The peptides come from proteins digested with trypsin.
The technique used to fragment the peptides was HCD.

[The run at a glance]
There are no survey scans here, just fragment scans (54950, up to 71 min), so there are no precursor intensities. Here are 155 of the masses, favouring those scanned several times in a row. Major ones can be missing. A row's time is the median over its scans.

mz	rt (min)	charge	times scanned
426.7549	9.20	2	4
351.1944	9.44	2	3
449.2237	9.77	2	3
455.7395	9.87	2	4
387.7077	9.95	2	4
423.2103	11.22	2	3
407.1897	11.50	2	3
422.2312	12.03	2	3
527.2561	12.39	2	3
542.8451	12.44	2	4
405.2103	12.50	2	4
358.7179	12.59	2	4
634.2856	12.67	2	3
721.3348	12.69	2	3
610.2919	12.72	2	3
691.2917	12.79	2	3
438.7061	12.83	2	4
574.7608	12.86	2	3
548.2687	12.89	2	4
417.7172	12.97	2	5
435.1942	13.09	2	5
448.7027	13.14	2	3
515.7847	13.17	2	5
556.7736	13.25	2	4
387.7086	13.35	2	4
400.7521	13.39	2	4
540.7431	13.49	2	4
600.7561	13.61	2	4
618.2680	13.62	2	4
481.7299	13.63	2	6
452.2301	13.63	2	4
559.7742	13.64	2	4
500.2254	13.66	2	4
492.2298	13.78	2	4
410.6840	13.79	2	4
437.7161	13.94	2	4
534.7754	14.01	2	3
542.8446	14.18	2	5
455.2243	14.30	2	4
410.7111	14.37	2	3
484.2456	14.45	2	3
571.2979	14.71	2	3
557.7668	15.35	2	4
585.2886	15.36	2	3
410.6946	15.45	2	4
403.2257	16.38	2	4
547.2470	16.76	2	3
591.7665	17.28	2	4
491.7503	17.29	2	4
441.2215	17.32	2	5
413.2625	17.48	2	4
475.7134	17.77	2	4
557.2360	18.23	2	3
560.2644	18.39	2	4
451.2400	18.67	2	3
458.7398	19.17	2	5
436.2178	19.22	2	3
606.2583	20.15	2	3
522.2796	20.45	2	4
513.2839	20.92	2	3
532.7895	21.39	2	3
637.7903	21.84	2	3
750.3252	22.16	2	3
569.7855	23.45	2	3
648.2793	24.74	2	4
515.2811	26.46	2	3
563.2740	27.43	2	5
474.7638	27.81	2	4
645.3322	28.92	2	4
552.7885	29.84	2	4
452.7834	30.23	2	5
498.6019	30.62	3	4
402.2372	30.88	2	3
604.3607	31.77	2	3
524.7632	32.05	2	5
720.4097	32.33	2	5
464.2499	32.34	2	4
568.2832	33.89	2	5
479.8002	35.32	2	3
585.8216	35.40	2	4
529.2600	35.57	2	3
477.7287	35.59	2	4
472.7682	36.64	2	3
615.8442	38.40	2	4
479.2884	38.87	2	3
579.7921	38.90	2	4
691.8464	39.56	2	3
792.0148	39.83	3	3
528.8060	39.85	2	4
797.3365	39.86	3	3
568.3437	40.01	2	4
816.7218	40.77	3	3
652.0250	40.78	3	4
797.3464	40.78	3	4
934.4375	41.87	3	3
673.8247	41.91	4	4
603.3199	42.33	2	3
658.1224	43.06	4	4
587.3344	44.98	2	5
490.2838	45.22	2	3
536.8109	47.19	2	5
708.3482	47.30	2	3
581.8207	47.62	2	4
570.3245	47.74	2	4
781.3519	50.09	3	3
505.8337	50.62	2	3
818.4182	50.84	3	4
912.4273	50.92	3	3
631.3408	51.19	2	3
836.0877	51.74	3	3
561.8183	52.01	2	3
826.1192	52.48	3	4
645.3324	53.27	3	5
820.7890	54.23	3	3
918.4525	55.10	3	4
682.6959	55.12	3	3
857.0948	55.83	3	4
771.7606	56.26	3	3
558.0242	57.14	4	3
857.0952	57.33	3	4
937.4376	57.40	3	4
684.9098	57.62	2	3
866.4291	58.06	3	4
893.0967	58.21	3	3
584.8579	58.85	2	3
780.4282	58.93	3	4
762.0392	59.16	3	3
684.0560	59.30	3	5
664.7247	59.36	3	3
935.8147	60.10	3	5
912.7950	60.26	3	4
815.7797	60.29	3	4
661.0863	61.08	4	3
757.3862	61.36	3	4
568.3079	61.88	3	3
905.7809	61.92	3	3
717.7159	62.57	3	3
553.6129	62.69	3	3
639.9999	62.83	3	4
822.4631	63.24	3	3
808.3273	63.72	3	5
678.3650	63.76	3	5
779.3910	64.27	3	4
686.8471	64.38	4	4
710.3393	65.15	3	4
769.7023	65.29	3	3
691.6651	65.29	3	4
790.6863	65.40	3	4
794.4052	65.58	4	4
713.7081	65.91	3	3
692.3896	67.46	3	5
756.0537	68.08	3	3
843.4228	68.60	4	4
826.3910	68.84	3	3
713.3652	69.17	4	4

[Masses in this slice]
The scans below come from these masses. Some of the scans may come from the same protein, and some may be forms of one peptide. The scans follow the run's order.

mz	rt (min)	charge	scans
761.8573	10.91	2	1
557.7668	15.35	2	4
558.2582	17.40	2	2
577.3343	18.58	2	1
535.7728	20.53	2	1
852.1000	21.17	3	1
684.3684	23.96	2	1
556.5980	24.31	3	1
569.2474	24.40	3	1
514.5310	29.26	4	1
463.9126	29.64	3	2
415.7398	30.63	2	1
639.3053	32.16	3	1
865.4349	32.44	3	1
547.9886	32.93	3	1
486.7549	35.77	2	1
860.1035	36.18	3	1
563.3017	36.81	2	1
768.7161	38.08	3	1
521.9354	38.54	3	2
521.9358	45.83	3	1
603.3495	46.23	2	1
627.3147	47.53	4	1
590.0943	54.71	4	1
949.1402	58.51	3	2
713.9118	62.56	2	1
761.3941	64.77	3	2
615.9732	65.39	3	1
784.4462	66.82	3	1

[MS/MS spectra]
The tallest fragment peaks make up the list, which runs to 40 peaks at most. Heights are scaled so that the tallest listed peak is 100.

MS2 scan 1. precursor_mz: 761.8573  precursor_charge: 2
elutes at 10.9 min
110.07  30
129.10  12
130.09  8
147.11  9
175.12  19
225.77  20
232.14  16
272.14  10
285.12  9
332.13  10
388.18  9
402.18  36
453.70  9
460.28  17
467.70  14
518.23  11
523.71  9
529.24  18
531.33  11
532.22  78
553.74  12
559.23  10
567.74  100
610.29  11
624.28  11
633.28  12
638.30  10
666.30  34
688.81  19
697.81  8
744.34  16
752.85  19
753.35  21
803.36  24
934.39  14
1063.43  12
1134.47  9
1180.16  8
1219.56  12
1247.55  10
Peak labels: 147.11 -> y1 +K; 460.28 -> y4 +ALE; 272.14 -> b2 +RD; 529.24 -> b4 +QE; 666.30 -> b5 +H; 803.36 -> b6 +H; 402.18 -> b6^2; 934.39 -> b7 +M; 467.70 -> b7^2; 1063.43 -> b8 +E; 532.22 -> b8^2; 1134.47 -> b9 +A; 567.74 -> b9^2; 1247.55 -> b10 +L; 624.28 -> b10^2; 688.81 -> b11^2 +E; 129.10 -> y1-H2O; 130.09 -> y1-NH3; 553.74 -> y9-NH3^2; 523.71 -> b8-NH3^2; 559.23 -> b9-NH3^2; 638.30 -> a5; 752.85 -> precursor-H2O^2; 753.35 -> precursor-NH3^2; 332.13 -> internal MEA; 110.07 -> imm. H
Best candidate: RDQEHHMEALEK (very strong, 99%)

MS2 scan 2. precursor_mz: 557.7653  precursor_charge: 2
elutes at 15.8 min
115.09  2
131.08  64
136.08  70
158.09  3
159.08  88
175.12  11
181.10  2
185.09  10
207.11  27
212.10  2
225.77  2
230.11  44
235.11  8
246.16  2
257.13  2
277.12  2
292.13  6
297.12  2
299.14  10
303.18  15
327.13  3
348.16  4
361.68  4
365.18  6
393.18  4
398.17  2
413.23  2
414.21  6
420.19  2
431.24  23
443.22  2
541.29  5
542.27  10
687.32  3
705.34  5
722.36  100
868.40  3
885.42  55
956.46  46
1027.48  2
Peak labels: 175.12 -> y1 +R; 246.16 -> y2 +A; 303.18 -> y3 +G; 431.24 -> y4 +Q; 722.36 -> y6 +YQ; 361.68 -> y6^2; 885.42 -> y7 +Y; 443.22 -> y7^2; 956.46 -> y8 +A; 159.08 -> b2 +SA; 230.11 -> b3 +A; 393.18 -> b4 +Y; 158.09 -> y1-NH3; 413.23 -> y4-H2O; 414.21 -> y4-NH3; 542.27 -> y5-NH3; 705.34 -> y6-NH3; 868.40 -> y7-NH3; 212.10 -> b3-H2O; 131.08 -> a2; 365.18 -> a4; 207.11 -> internal AY-CO; 235.11 -> internal AY; 257.13 -> internal QQ; 292.13 -> internal YQ; 299.14 -> internal YY-CO; 327.13 -> internal YY; 398.17 -> internal AYY; 420.19 -> internal YQQ; 136.08 -> imm. Y
Best candidate: SAAYYQQGAR (very strong, 99%)

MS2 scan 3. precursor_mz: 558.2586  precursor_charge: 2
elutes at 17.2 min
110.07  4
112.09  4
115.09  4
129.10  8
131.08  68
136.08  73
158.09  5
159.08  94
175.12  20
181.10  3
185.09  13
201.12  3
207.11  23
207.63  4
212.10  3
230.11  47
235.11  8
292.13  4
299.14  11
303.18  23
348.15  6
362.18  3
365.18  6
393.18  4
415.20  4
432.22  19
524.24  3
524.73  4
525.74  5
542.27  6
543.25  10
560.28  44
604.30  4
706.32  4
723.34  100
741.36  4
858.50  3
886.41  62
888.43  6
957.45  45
Compared with scan 2, the neutral mass is about 0.99 Da heavier. The peaks in common include scan 2's b2, b3, b4, y1 and y3. Moved by the same mass, divided by the ion's charge: that scan's y4 to 432.22, y6 to 723.34, y6^2 to 362.18, y7 to 886.41, y8 to 957.45.
Peak labels: 175.12 -> y1 +R; 303.18 -> y3 +GA; 432.22 -> y4 +Q(deam); 560.28 -> y5 +Q; 723.34 -> y6 +Y; 362.18 -> y6^2; 886.41 -> y7 +Y; 957.45 -> y8 +A; 159.08 -> b2 +SA; 230.11 -> b3 +A; 393.18 -> b4 +Y; 158.09 -> y1-NH3; 415.20 -> y4-NH3; 543.25 -> y5-NH3; 706.32 -> y6-NH3; 212.10 -> b3-H2O; 131.08 -> a2; 365.18 -> a4; 207.11 -> internal AY-CO; 235.11 -> internal AY; 292.13 -> internal YQ; 112.09 -> imm. R-NH3; 136.08 -> imm. Y
Best candidate: SAAYYQQ(deam)GAR (very strong, 99%)

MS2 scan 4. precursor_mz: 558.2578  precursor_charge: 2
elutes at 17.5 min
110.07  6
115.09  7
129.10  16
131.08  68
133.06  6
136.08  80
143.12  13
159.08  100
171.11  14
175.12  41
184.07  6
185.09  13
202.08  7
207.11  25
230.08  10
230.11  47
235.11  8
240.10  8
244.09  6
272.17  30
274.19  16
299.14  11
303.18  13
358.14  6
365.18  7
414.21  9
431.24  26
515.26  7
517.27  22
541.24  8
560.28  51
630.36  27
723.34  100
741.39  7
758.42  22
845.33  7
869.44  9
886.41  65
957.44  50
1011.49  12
The same precursor as scan 3 and at about the same time. A modification may sit on another residue here, which would move the fragments between the two sites. Shared peaks include that scan's b2, b3, y1, y3, y5, y6, y7 and y8.
Peak labels: 175.12 -> y1 +R; 303.18 -> y3 +GA; 431.24 -> y4 +Q; 560.28 -> y5 +Q(deam); 723.34 -> y6 +Y; 886.41 -> y7 +Y; 957.44 -> y8 +A; 159.08 -> b2 +SA; 230.11 -> b3 +A; 414.21 -> y4-NH3; 131.08 -> a2; 207.11 -> internal AY-CO; 235.11 -> internal AY; 136.08 -> imm. Y
Best candidate: SAAYYQ(deam)QGAR (very strong, 98%)

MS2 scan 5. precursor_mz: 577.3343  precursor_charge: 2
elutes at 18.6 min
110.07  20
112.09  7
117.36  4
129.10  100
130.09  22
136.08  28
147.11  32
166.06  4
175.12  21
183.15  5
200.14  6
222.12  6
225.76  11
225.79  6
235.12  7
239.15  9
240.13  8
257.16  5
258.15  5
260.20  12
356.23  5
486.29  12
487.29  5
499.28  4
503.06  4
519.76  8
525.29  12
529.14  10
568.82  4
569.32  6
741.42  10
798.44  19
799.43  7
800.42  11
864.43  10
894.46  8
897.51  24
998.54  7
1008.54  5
Peak labels: 147.11 -> y1 +K; 260.20 -> y2 +I; 486.29 -> y4 +PE; 741.42 -> y7 +PAS; 798.44 -> y8 +G; 897.51 -> y9 +V; 257.16 -> b2 +KQ; 356.23 -> b3 +V; 129.10 -> y1-H2O; 130.09 -> y1-NH3; 1008.54 -> y10-NH3; 239.15 -> b2-H2O; 240.13 -> b2-NH3; 568.82 -> precursor-NH3^2
Best candidate: KQVGPASPEIK (very strong, 99%)

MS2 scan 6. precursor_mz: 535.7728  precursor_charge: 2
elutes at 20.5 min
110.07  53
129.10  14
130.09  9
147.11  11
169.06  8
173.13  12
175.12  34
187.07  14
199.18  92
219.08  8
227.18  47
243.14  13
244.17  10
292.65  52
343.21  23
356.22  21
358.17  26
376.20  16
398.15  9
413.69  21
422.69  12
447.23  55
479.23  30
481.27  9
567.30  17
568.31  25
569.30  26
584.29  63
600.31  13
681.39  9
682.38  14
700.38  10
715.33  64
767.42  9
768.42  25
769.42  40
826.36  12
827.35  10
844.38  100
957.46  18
Peak labels: 175.12 -> y1 +R; 376.20 -> y3 +NS; 447.23 -> y4 +A; 584.29 -> y5 +H; 292.65 -> y5^2; 715.33 -> y6 +M; 358.17 -> y6^2; 844.38 -> y7 +E; 422.69 -> y7^2; 957.46 -> y8 +L; 479.23 -> y8^2; 227.18 -> b2 +LL; 356.22 -> b3 +E; 826.36 -> y7-H2O; 827.35 -> y7-NH3; 413.69 -> y7-H2O^2; 199.18 -> a2; 243.14 -> internal LE; 398.15 -> internal EMH; 110.07 -> imm. H
Best candidate: LLEMHANSR (very strong, 99%)

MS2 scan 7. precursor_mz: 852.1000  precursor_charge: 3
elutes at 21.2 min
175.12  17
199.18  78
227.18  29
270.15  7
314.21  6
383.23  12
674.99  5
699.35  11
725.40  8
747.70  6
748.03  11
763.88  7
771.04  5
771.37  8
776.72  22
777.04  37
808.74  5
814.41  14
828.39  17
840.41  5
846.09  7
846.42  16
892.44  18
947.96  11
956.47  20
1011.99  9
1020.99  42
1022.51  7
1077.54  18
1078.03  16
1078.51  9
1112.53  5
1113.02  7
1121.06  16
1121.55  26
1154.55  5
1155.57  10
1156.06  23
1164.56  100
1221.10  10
Peak labels: 175.12 -> y1 +R; 725.40 -> y6; 1154.55 -> y10; 699.35 -> y12^2 +SR; 763.88 -> y13^2 +E; 828.39 -> y14^2 +E; 892.44 -> y15^2 +K; 956.47 -> y16^2 +Q; 1020.99 -> y17^2 +E; 1077.54 -> y18^2 +I; 1121.06 -> y19^2 +S; 747.70 -> y19^3; 1164.56 -> y20^2 +S; 776.72 -> y20^3; 1221.10 -> y21^2 +I; 814.41 -> y21^3; 227.18 -> b2 +II; 314.21 -> b3 +S; 947.96 -> y16-NH3^2; 1011.99 -> y17-H2O^2; 1112.53 -> y19-NH3^2; 1155.57 -> y20-H2O^2; 1156.06 -> y20-NH3^2; 383.23 -> b4-H2O; 199.18 -> a2; 846.09 -> precursor-H2O^3; 846.42 -> precursor-NH3^3; 748.03 -> y19^3+i; 777.04 -> y20^3+i; 1121.55 -> y19^2+i
Best candidate: IISSIEQKEESRGNEEHVNSIR (very strong, 99%)

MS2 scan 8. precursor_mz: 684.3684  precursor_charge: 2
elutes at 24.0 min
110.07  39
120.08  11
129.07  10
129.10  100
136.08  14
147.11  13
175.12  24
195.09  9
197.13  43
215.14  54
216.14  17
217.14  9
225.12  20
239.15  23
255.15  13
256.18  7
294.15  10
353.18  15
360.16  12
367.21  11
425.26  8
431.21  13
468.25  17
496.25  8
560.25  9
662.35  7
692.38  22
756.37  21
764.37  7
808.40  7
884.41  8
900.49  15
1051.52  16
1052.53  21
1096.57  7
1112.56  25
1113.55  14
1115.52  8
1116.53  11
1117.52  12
Peak labels: 175.12 -> y1 +R; 900.49 -> y8; 1112.56 -> y10 +PD; 256.18 -> b2 +VR; 468.25 -> b4 +PD; 884.41 -> b8; 1096.57 -> b10 +VL; 255.15 -> y2-NH3; 239.15 -> b2-NH3
Best candidate: VRPDGTEEVLPR (strong, 90%)

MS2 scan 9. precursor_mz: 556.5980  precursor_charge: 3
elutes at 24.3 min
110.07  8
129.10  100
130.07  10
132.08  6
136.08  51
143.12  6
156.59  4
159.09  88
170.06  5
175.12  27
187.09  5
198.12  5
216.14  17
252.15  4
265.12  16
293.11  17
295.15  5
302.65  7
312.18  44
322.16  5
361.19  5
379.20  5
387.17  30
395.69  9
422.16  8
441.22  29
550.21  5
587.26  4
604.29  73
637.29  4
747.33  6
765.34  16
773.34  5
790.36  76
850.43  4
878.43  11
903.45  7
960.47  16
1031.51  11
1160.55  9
Peak labels: 175.12 -> y1 +R; 312.18 -> y2 +H; 156.59 -> y2^2; 441.22 -> y3 +E; 604.29 -> y4 +Y; 302.65 -> y4^2; 790.36 -> y5 +W; 395.69 -> y5^2; 903.45 -> y6 +I; 960.47 -> y7 +G; 1031.51 -> y8 +A; 1160.55 -> y9 +E; 216.14 -> b2 +SK; 379.20 -> b3 +Y; 637.29 -> b5 +EE; 765.34 -> b7 +AG; 878.43 -> b8 +I; 295.15 -> y2-NH3; 587.26 -> y4-NH3; 773.34 -> y5-NH3; 387.17 -> y5-NH3^2; 198.12 -> b2-H2O; 361.19 -> b3-H2O; 850.43 -> a8; 265.12 -> internal YE-CO; 293.11 -> internal YE; 422.16 -> internal YEE; 110.07 -> imm. H; 136.08 -> imm. Y; 159.09 -> imm. W
Best candidate: SKYEEAGIWYEHR (very strong, 98%)

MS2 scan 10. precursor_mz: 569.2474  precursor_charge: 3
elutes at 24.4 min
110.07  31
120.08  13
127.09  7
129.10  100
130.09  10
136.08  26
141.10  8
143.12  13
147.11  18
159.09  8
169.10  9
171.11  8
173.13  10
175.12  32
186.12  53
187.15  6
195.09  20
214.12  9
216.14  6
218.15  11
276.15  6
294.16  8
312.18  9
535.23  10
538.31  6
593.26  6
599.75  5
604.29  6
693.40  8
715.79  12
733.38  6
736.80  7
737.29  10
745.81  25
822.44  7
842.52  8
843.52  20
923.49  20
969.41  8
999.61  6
Peak labels: 175.12 -> y1 +R; 312.18 -> y2 +H; 604.29 -> y4 +YE; 599.75 -> y9^2; 745.81 -> y11^2 +YE; 216.14 -> b2 +SK; 736.80 -> y11-H2O^2; 737.29 -> y11-NH3^2; 110.07 -> imm. H; 136.08 -> imm. Y; 159.09 -> imm. W
Best candidate: SKYEEAGIWYEHR and a calcium ion in place of two protons (+37.947 Da), position not fixed by the fragments (weak, 40%)

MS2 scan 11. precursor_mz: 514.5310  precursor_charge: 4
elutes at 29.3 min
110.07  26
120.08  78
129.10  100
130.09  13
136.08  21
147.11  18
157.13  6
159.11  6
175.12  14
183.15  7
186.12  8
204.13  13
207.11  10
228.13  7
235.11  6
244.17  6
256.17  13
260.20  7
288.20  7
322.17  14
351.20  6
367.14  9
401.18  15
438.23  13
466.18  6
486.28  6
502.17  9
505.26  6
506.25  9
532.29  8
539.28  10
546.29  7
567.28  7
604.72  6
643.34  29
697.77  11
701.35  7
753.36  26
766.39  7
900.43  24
Peak labels: 175.12 -> y1 +R; 288.20 -> y2 +L; 546.29 -> y4 +EE; 643.34 -> y5 +P; 322.17 -> y5^2; 532.29 -> b4; 766.39 -> b6 +FS; 110.07 -> imm. H; 120.08 -> imm. F
Best candidate: LRFDFSHGKPVKPEELR (strong, 90%)
Another precursor seems to contribute: KFWESFGK (2+), giving 147.11 -> y1; 204.13 -> y2; 351.20 -> y3; 438.23 -> y4; 567.28 -> y5; 753.36 -> y6; 900.43 -> y7

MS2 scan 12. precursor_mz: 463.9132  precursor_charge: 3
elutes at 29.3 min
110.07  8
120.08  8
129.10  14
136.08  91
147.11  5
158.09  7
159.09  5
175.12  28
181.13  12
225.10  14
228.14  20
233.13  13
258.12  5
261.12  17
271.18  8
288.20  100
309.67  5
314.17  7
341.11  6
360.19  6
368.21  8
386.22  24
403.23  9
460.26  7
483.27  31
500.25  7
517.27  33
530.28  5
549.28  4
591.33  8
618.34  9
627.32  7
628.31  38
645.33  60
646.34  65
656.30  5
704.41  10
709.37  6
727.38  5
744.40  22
Peak labels: 175.12 -> y1 +R; 288.20 -> y2 +L; 403.23 -> y3 +D; 517.27 -> y4 +N; 645.33 -> y5 +Q; 744.40 -> y6 +V; 386.22 -> b3 +KAW; 483.27 -> b4 +P; 646.34 -> b5 +Y; 158.09 -> y1-NH3; 271.18 -> y2-NH3; 500.25 -> y4-NH3; 627.32 -> y5-H2O; 628.31 -> y5-NH3; 314.17 -> y5-H2O^2; 368.21 -> b3-H2O; 618.34 -> a5; 233.13 -> internal PY-CO; 258.12 -> internal AW; 261.12 -> internal PY; 360.19 -> internal PYV; 136.08 -> imm. Y; 159.09 -> imm. W
Best candidate: KAWPYVQNDLR (very strong, 99%)

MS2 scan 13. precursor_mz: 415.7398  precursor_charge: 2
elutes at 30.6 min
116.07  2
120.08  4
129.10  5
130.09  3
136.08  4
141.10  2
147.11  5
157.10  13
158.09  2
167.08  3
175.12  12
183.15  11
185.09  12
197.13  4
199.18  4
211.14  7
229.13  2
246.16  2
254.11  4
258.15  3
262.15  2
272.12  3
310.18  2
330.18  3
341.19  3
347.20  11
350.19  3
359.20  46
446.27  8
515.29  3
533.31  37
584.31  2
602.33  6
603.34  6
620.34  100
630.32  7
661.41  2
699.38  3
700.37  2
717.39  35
Peak labels: 175.12 -> y1 +R; 246.16 -> y2 +A; 347.20 -> y3 +T; 446.27 -> y4 +V; 533.31 -> y5 +S; 620.34 -> y6 +S; 717.39 -> y7 +P; 359.20 -> y7^2; 211.14 -> b2 +LP; 158.09 -> y1-NH3; 229.13 -> y2-NH3; 330.18 -> y3-NH3; 515.29 -> y5-H2O; 258.15 -> y5-H2O^2; 602.33 -> y6-H2O; 699.38 -> y7-H2O; 350.19 -> y7-H2O^2; 183.15 -> a2; 157.10 -> internal PS-CO; 167.08 -> internal PS-H2O; 185.09 -> internal PS; 254.11 -> internal PSS-H2O; 272.12 -> internal PSS
Best candidate: LPSSVTAR (very strong, 99%)

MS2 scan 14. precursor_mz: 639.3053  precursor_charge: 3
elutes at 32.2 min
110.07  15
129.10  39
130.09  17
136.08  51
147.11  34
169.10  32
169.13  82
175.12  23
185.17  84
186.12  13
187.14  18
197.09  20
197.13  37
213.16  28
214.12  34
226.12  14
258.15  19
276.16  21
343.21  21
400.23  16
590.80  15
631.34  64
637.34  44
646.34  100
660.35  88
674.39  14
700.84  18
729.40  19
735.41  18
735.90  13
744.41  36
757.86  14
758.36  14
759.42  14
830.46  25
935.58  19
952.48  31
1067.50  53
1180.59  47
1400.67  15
Peak labels: 147.11 -> y1 +K; 276.16 -> y2 +E; 674.39 -> y5 +RLE; 952.48 -> y7 +YD; 1067.50 -> y8 +D; 1180.59 -> y9 +I; 590.80 -> y9^2; 1400.67 -> y11 +GY; 700.84 -> y11^2; 757.86 -> y12^2 +N; 214.12 -> b2 +VN; 129.10 -> y1-H2O; 130.09 -> y1-NH3; 258.15 -> y2-H2O; 197.09 -> b2-NH3; 186.12 -> a2; 136.08 -> imm. Y; 758.36 -> y12^2+i
Best candidate: VNSTNGYIDYDRLEEK (very strong, 99%)

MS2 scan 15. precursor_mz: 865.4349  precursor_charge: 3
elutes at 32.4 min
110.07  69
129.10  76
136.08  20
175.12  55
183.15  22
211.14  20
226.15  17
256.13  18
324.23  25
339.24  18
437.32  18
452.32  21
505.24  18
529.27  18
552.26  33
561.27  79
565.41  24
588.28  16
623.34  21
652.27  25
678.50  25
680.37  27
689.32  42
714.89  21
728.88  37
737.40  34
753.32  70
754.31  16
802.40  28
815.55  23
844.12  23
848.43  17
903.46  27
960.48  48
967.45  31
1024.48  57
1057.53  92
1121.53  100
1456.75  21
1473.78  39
Peak labels: 175.12 -> y1 +R; 505.24 -> y4 +QSD; 652.27 -> y5 +M(ox); 753.32 -> y6 +T; 967.45 -> y8 +TL; 1024.48 -> y9 +G; 1121.53 -> y10 +P; 561.27 -> y10^2; 226.15 -> b2 +KP; 339.24 -> b3 +I; 452.32 -> b4 +L; 565.41 -> b5 +L; 678.50 -> b6 +I; 815.55 -> b7 +H; 623.34 -> b11^2; 680.37 -> b12^2 +N; 1473.78 -> b13 +N; 737.40 -> b13^2; 689.32 -> y6-CH4SO; 802.40 -> y7-CH4SO; 903.46 -> y8-CH4SO; 960.48 -> y9-CH4SO; 1057.53 -> y10-CH4SO; 529.27 -> y10-CH4SO^2; 552.26 -> y10-H2O^2; 1456.75 -> b13-NH3; 728.88 -> b13-NH3^2; 183.15 -> internal PI-CO; 211.14 -> internal PI; 256.13 -> internal PGT; 324.23 -> internal PIL; 110.07 -> imm. H
Best candidate: KPILLIHGEEDNNPGTLTM(ox)QSDR (very strong, 99%)

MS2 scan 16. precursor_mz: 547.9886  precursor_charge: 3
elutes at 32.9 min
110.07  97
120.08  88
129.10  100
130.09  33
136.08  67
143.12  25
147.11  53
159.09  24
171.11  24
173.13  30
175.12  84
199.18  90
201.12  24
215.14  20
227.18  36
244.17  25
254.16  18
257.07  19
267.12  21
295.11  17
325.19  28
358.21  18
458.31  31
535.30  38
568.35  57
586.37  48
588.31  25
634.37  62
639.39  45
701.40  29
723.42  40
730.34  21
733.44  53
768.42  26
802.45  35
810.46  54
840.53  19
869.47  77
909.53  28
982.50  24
Peak labels: 175.12 -> y1 +R; 458.31 -> y4 +AVL; 586.37 -> y5 +Q; 723.42 -> y6 +H; 810.46 -> y7 +S; 909.53 -> y8 +V; 535.30 -> b5; 634.37 -> b6 +V; 733.44 -> b7 +V; 110.07 -> imm. H
Best candidate: (pyro)-QRAPVVVVSHQAVLR (very strong, 99%)

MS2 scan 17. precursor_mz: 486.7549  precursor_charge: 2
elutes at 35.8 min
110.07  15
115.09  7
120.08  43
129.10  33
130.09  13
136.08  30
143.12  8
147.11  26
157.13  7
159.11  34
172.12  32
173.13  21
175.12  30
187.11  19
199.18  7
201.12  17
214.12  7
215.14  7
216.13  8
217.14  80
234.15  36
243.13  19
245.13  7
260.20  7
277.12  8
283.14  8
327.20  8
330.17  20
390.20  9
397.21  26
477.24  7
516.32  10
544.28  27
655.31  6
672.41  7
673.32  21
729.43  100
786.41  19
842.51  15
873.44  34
Peak labels: 147.11 -> y1 +K; 234.15 -> y2 +S; 397.21 -> y3 +Y; 544.28 -> y4 +F; 673.32 -> y5 +E; 786.41 -> y6 +L; 873.44 -> y7 +S; 187.11 -> b2 +VS; 129.10 -> y1-H2O; 130.09 -> y1-NH3; 216.13 -> y2-H2O; 655.31 -> y5-H2O; 159.11 -> a2; 173.13 -> internal SL-CO; 201.12 -> internal SL; 215.14 -> internal LE-CO; 243.13 -> internal LE; 277.12 -> internal EF; 330.17 -> internal SLE; 390.20 -> internal LEF; 477.24 -> internal SLEF; 120.08 -> imm. F; 136.08 -> imm. Y
Best candidate: VSLEFYSK (very strong, 99%)

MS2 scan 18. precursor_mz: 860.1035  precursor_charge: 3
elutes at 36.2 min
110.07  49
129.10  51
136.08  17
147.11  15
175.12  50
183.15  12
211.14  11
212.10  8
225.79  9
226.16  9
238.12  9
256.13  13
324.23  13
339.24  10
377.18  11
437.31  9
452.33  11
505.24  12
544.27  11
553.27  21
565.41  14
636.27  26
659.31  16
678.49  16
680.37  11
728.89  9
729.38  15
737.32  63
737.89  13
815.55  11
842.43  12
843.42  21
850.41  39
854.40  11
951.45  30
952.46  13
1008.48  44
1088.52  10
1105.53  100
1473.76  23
Against scan 15, the neutral mass is about 15.99 Da lighter. Shared peaks include that scan's b4, b5, b6, b7, b12^2, b13, y1 and y4. Shifted by that mass: scan 15's y5 to 636.27, y6 to 737.32, y8 to 951.45, y9 to 1008.48, y10 to 1105.53.
Peak labels: 175.12 -> y1 +R; 377.18 -> y3 +SD; 505.24 -> y4 +Q; 636.27 -> y5 +M; 737.32 -> y6 +T; 850.41 -> y7 +L; 951.45 -> y8 +T; 1008.48 -> y9 +G; 1105.53 -> y10 +P; 553.27 -> y10^2; 226.16 -> b2 +KP; 339.24 -> b3 +I; 452.33 -> b4 +L; 565.41 -> b5 +L; 678.49 -> b6 +I; 815.55 -> b7 +H; 680.37 -> b12^2; 1473.76 -> b13 +N; 1088.52 -> y10-NH3; 544.27 -> y10-H2O^2; 728.89 -> b13-NH3^2; 183.15 -> internal PI-CO; 211.14 -> internal PI; 212.10 -> internal NP; 238.12 -> internal PGT-H2O; 256.13 -> internal PGT; 324.23 -> internal PIL; 437.31 -> internal PILL; 110.07 -> imm. H
Best candidate: KPILLIHGEEDNNPGTLTMQSDR (very strong, 99%)

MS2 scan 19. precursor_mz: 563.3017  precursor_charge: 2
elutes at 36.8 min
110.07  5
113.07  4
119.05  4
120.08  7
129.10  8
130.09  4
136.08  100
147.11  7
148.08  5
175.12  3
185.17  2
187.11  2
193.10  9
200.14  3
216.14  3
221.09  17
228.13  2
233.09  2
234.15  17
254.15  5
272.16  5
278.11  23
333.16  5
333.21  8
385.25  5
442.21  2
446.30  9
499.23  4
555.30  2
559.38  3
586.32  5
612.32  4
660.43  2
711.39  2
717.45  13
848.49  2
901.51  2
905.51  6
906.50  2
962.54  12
Peak labels: 147.11 -> y1 +K; 234.15 -> y2 +S; 333.21 -> y3 +V; 446.30 -> y4 +L; 559.38 -> y5 +I; 660.43 -> y6 +T; 717.45 -> y7 +G; 848.49 -> y8 +M; 905.51 -> y9 +G; 962.54 -> y10 +G; 221.09 -> b2 +YG; 278.11 -> b3 +G; 129.10 -> y1-H2O; 130.09 -> y1-NH3; 216.14 -> y2-H2O; 193.10 -> a2; 187.11 -> internal VS; 254.15 -> internal GTI-H2O; 272.16 -> internal GTI; 385.25 -> internal GTIL; 136.08 -> imm. Y
Best candidate: YGGMGTILVSK (very strong, 99%)

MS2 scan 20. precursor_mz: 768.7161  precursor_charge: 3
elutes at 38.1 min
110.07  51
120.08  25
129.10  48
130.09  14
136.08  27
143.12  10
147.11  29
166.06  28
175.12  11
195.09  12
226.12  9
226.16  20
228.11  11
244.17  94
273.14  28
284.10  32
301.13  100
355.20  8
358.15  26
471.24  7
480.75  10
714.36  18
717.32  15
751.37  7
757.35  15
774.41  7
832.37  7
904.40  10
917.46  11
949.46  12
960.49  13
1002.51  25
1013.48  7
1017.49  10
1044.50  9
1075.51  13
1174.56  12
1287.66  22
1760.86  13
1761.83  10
Peak labels: 147.11 -> y1 +K; 244.17 -> y2 +P; 960.49 -> y8; 480.75 -> y8^2; 1075.51 -> y9 +D; 1174.56 -> y10 +V; 1287.66 -> y11 +L; 774.41 -> y13^2 +FI; 917.46 -> y16^2 +GND; 1002.51 -> y18^2 +GL; 714.36 -> y19^3 +H; 301.13 -> b2 +YH; 358.15 -> b3 +G; 471.24 -> b4 +L; 904.40 -> b8; 1017.49 -> b9 +I; 129.10 -> y1-H2O; 130.09 -> y1-NH3; 226.16 -> y2-H2O; 355.20 -> y3-H2O; 273.14 -> a2; 195.09 -> internal HG; 110.07 -> imm. H; 120.08 -> imm. F; 136.08 -> imm. Y
Best candidate: YHGLGNDFILVDNRDTTEPK (very strong, 99%)

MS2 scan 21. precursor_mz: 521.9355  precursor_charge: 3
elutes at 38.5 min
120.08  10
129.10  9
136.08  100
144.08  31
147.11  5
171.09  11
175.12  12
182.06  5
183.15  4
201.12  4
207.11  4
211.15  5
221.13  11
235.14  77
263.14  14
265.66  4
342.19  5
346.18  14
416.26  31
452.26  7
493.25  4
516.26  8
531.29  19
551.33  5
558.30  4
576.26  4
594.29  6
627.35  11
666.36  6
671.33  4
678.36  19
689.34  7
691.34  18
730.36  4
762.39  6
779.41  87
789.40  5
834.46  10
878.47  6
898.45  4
Peak labels: 147.11 -> y1 +K; 493.25 -> y4 +AM(ox)Q; 594.29 -> y5 +T; 691.34 -> y6 +P; 346.18 -> y6^2; 762.39 -> y7 +A; 201.12 -> b2 +IS; 558.30 -> b5 +M(ox)PI; 689.34 -> b6 +M; 129.10 -> y1-H2O; 627.35 -> y6-CH4SO; 671.33 -> b6-H2O; 516.26 -> precursor-NH3^3
Best candidate: ISM(ox)PIMIAPTAM(ox)QK (moderate, 65%); or ISMPIM(ox)IAPTAM(ox)QK (very weak, 25%)
These differ only in where the modification sits.

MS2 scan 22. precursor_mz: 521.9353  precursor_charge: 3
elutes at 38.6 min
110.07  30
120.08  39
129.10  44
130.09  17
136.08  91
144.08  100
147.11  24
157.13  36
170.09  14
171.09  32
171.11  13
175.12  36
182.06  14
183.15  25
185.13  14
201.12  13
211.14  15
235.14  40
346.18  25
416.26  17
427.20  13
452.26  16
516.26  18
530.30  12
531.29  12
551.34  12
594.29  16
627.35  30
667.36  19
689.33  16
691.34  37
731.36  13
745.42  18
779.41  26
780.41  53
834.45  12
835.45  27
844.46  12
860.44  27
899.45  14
Peak labels: 147.11 -> y1 +K; 594.29 -> y5; 691.34 -> y6 +P; 346.18 -> y6^2; 201.12 -> b2 +IS; 689.33 -> b6; 129.10 -> y1-H2O; 130.09 -> y1-NH3; 627.35 -> y6-CH4SO; 516.26 -> precursor-NH3^3
Best candidate: ISMPIM(ox)IAPTAM(ox)QK (moderate, 65%); or ISM(ox)PIMIAPTAM(ox)QK (very weak, 20%)
These differ only in where the modification sits.

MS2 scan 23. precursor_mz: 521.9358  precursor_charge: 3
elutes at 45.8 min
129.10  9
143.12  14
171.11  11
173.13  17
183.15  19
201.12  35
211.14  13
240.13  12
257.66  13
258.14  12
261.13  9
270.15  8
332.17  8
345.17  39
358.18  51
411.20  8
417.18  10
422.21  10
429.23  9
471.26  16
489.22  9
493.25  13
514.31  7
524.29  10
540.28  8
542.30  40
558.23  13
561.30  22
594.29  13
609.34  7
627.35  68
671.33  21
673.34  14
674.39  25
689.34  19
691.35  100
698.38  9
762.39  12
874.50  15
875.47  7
Peak labels: 422.21 -> y3 +M(ox)QK; 493.25 -> y4 +A; 594.29 -> y5 +T; 691.35 -> y6 +P; 762.39 -> y7 +A; 875.47 -> y8 +I; 201.12 -> b2 +IS; 332.17 -> b3 +M; 542.30 -> b5 +PI; 689.34 -> b6 +M(ox); 129.10 -> y1-H2O; 258.14 -> y2-NH3; 627.35 -> y6-CH4SO; 673.34 -> y6-H2O; 698.38 -> y7-CH4SO; 429.23 -> y8-H2O^2; 411.20 -> b4-H2O; 524.29 -> b5-H2O; 671.33 -> b6-H2O; 173.13 -> a2; 514.31 -> a5; 183.15 -> internal PI-CO; 211.14 -> internal PI; 261.13 -> internal IM(ox); 270.15 -> internal APT; 358.18 -> internal PIM(ox); 417.18 -> internal PTAM(ox); 471.26 -> internal PIM(ox)I; 489.22 -> internal MPIM(ox)
Best candidate: ISMPIM(ox)IAPTAM(ox)QK (very strong, 98%)

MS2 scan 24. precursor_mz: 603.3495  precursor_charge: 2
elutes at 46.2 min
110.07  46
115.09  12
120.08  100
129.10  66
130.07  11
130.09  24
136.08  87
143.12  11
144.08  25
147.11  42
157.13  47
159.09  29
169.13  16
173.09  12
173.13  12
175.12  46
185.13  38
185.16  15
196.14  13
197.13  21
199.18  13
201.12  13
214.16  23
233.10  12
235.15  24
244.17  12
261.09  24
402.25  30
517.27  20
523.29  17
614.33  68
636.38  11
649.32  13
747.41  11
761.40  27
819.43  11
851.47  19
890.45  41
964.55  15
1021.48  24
Peak labels: 147.11 -> y1 +K; 523.29 -> y5; 636.38 -> y6 +L; 851.47 -> y8 +SQ; 964.55 -> y9 +L; 129.10 -> y1-H2O; 130.09 -> y1-NH3; 747.41 -> y7-NH3; 214.16 -> a2; 120.08 -> imm. F
Best candidate: QLLSQLGATFK (very strong, 99%)

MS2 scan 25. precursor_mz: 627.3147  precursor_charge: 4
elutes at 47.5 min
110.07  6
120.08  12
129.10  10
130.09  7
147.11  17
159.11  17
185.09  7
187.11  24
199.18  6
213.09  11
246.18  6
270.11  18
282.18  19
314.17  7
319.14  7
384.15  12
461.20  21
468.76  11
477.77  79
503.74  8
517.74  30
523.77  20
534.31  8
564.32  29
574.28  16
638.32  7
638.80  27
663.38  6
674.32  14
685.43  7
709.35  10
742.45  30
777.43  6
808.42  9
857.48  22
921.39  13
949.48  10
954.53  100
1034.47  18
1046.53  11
Peak labels: 147.11 -> y1 +K; 246.18 -> y2 +V; 564.32 -> y5 +GFN; 663.38 -> y6 +V; 777.43 -> y7 +N; 949.48 -> y9 +GD; 1046.53 -> y10 +P; 523.77 -> y10^2; 187.11 -> b2 +SV; 921.39 -> b8; 461.20 -> b8^2; 1034.47 -> b9 +L; 517.74 -> b9^2; 574.28 -> b10^2 +L; 638.80 -> b11^2 +E; 674.32 -> b12^2 +A; 129.10 -> y1-H2O; 130.09 -> y1-NH3; 159.11 -> a2; 270.11 -> internal PGD; 282.18 -> internal ALP; 314.17 -> internal EAL; 319.14 -> internal GFN; 384.15 -> internal PGDN; 110.07 -> imm. H; 120.08 -> imm. F
Best candidate: SVEMHHEALLEALPGDNVGFNVK (very strong, 99%)

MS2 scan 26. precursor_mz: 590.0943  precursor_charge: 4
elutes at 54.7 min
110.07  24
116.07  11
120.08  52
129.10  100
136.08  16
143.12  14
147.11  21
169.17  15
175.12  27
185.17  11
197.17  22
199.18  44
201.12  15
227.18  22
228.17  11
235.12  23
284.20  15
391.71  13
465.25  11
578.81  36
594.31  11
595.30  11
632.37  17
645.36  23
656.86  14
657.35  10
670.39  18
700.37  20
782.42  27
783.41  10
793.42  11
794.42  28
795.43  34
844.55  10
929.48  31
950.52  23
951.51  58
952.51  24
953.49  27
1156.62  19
Peak labels: 175.12 -> y1 +R; 645.36 -> y5; 782.42 -> y6 +H; 391.71 -> y6^2; 929.48 -> y7 +F; 465.25 -> y7^2; 1156.62 -> y10 +GGI; 578.81 -> y10^2; 656.86 -> y12^2 +GV; 700.37 -> y13^2 +S; 632.37 -> y18^3; 228.17 -> b2 +VK; 844.55 -> b8; 284.20 -> internal LLG; 110.07 -> imm. H; 120.08 -> imm. F
Best candidate: VKPHVLLGLSGVGGIFHEEVLR as its M+1 isotope (strong, 90%)

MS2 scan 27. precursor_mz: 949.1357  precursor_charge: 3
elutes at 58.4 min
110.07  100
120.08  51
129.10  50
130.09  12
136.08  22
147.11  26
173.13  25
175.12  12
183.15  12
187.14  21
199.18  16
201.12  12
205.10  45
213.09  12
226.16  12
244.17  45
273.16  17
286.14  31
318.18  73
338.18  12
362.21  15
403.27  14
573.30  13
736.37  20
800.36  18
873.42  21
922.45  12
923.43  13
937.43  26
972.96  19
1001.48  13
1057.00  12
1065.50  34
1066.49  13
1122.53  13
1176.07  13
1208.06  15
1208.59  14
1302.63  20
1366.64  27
Peak labels: 147.11 -> y1 +K; 362.21 -> y4 +SGA; 800.36 -> y7 +YM(ox)Q; 937.43 -> y8 +H; 922.45 -> y16^2; 972.96 -> y17^2 +T; 1065.50 -> y19^2 +GQ; 1208.06 -> y22^2 +GDL; 205.10 -> b2 +FG; 318.18 -> b3 +I; 1366.64 -> b13; 129.10 -> y1-H2O; 130.09 -> y1-NH3; 201.12 -> y2-NH3; 573.30 -> y6-CH4SO; 736.37 -> y7-CH4SO; 873.42 -> y8-CH4SO; 1001.48 -> y9-CH4SO; 1057.00 -> y19-NH3^2; 1176.07 -> y22-CH4SO^2; 286.14 -> internal IGD; 110.07 -> imm. H; 120.08 -> imm. F; 136.08 -> imm. Y
Best candidate: FGIIGDLGQTYNSLSTLQHYM(ox)QSGAK (strong, 90%)

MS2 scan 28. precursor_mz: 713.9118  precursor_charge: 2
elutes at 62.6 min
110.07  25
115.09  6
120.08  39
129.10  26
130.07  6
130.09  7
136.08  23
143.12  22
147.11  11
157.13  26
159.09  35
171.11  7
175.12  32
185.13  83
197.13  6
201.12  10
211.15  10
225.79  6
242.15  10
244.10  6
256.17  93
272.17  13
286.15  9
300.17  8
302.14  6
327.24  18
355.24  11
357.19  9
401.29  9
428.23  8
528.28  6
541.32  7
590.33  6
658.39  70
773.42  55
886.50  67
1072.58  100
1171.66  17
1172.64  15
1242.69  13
Peak labels: 175.12 -> y1 +R; 401.29 -> y3 +LL; 658.39 -> y6 +GAE; 773.42 -> y7 +D; 886.50 -> y8 +L; 1072.58 -> y9 +W; 1242.69 -> y11 +AV; 185.13 -> b2 +IA; 256.17 -> b3 +A; 355.24 -> b4 +V; 541.32 -> b5 +W; 528.28 -> y9-NH3^2; 157.13 -> a2; 327.24 -> a4; 143.12 -> internal AV-CO; 171.11 -> internal AV; 242.15 -> internal AAV; 244.10 -> internal DGA; 272.17 -> internal WL-CO; 286.15 -> internal VW; 300.17 -> internal WL; 357.19 -> internal AVW; 428.23 -> internal AAVW; 159.09 -> imm. W
Best candidate: IAAVWLDGAELLR (strong, 90%)

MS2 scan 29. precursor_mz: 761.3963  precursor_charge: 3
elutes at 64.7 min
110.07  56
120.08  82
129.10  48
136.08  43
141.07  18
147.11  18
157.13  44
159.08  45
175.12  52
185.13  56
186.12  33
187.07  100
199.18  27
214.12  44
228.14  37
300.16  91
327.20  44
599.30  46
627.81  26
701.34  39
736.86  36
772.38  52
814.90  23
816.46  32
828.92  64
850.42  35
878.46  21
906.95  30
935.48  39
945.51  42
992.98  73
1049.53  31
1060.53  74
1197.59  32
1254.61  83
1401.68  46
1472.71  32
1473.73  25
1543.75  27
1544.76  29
Peak labels: 175.12 -> y1 +R; 816.46 -> y7; 945.51 -> y8 +E; 1060.53 -> y9 +D; 1197.59 -> y10 +H; 599.30 -> y10^2; 1254.61 -> y11 +G; 627.81 -> y11^2; 1401.68 -> y12 +F; 701.34 -> y12^2; 1472.71 -> y13 +A; 736.86 -> y13^2; 1543.75 -> y14 +A; 772.38 -> y14^2; 828.92 -> y15^2 +L; 878.46 -> y16^2 +V; 935.48 -> y17^2 +N; 187.07 -> b2 +GE; 300.16 -> b3 +L; 159.08 -> a2; 157.13 -> internal LA-CO; 185.13 -> internal LA; 186.12 -> internal NV-CO; 214.12 -> internal NV; 228.14 -> internal LN; 327.20 -> internal LNV; 110.07 -> imm. H; 120.08 -> imm. F; 1544.76 -> y14+i
Best candidate: GELLNVLAAFGHDETINEAIR (very strong, 99%)

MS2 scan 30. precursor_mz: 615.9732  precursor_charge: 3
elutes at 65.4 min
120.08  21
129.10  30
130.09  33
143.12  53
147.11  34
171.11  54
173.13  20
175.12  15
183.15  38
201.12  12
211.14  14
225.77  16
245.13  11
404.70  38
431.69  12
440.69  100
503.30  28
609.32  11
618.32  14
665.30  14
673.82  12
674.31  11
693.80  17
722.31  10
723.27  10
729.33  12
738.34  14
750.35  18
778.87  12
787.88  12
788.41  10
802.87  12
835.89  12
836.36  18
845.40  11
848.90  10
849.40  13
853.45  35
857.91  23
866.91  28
Peak labels: 147.11 -> y1 +K; 609.32 -> y5; 853.45 -> y7 +PF; 673.82 -> y11^2; 738.34 -> y12^2 +E; 787.88 -> y13^2 +V; 866.91 -> y15^2 +GT; 171.11 -> b2 +LG; 129.10 -> y1-H2O; 130.09 -> y1-NH3; 729.33 -> y12-H2O^2; 778.87 -> y13-H2O^2; 857.91 -> y15-H2O^2; 143.12 -> a2; 173.13 -> internal TV-CO; 183.15 -> internal LP-CO; 201.12 -> internal TV; 211.14 -> internal LP; 245.13 -> internal PF; 120.08 -> imm. F
Best candidate: LGTVEVQDLPFFDTVK, carrying a potassium ion in place of a proton (+37.956 Da) at an undetermined site (weak, 45%); or IGTVEVQDLPFFDTVK with a potassium ion in place of a proton (+37.956 Da) (unlocalised) (weak, 45%)
The I/L forms fit the peaks equally well.

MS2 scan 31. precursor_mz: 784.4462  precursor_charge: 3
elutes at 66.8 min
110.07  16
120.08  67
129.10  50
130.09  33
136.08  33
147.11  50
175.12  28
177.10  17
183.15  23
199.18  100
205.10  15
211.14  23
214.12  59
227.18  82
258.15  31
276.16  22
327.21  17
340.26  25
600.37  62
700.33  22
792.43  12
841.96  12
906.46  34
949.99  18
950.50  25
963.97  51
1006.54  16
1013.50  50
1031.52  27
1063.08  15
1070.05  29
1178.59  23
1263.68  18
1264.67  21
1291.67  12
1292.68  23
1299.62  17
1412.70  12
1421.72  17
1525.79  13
Peak labels: 147.11 -> y1 +K; 600.37 -> y6; 792.43 -> y15^2; 841.96 -> y16^2 +V; 949.99 -> y18^2 +TD; 1006.54 -> y19^2 +L; 1063.08 -> y20^2 +L; 227.18 -> b2 +LI; 340.26 -> b3 +L; 129.10 -> y1-H2O; 130.09 -> y1-NH3; 199.18 -> a2; 258.15 -> internal GSL; 950.50 -> y18^2+i
Best candidate: LILLTDVAGILEDRNDPGSLVK (weak, 45%); or LLLLTDVAGILEDRNDPGSLVK (weak, 45%)
The I/L forms fit the peaks equally well.

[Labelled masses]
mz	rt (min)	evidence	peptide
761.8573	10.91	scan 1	RDQEHHMEALEK
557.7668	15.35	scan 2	SAAYYQQGAR
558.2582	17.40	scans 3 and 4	SAAYYQQ(deam)GAR
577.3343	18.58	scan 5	KQVGPASPEIK
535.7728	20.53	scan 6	LLEMHANSR
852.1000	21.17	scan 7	IISSIEQKEESRGNEEHVNSIR
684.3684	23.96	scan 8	VRPDGTEEVLPR
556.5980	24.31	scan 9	SKYEEAGIWYEHR
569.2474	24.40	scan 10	SKYEEAGIWYEHR plus a calcium ion in place of two protons (+37.947 Da), site not determined (only a guess)
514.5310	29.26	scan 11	LRFDFSHGKPVKPEELR
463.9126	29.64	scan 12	KAWPYVQNDLR
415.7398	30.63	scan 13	LPSSVTAR
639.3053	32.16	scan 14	VNSTNGYIDYDRLEEK
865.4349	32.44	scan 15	KPILLIHGEEDNNPGTLTM(ox)QSDR
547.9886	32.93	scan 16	(pyro)-QRAPVVVVSHQAVLR
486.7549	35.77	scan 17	VSLEFYSK
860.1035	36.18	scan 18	KPILLIHGEEDNNPGTLTMQSDR
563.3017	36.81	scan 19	YGGMGTILVSK
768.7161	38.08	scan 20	YHGLGNDFILVDNRDTTEPK
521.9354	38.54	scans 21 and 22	ISMPIM(ox)IAPTAM(ox)QK (site uncertain)
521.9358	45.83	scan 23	ISMPIM(ox)IAPTAM(ox)QK
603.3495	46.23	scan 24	QLLSQLGATFK
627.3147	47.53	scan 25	SVEMHHEALLEALPGDNVGFNVK
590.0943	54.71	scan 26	VKPHVLLGLSGVGGIFHEEVLR as its M+1 isotope
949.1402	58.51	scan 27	FGIIGDLGQTYNSLSTLQHYM(ox)QSGAK
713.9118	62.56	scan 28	IAAVWLDGAELLR
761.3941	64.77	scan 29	GELLNVLAAFGHDETINEAIR
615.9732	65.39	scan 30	LGTVEVQDLPFFDTVK plus a potassium ion in place of a proton (+37.956 Da), site not determined (I or L uncertain)
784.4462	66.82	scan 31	LILLTDVAGILEDRNDPGSLVK (I or L uncertain)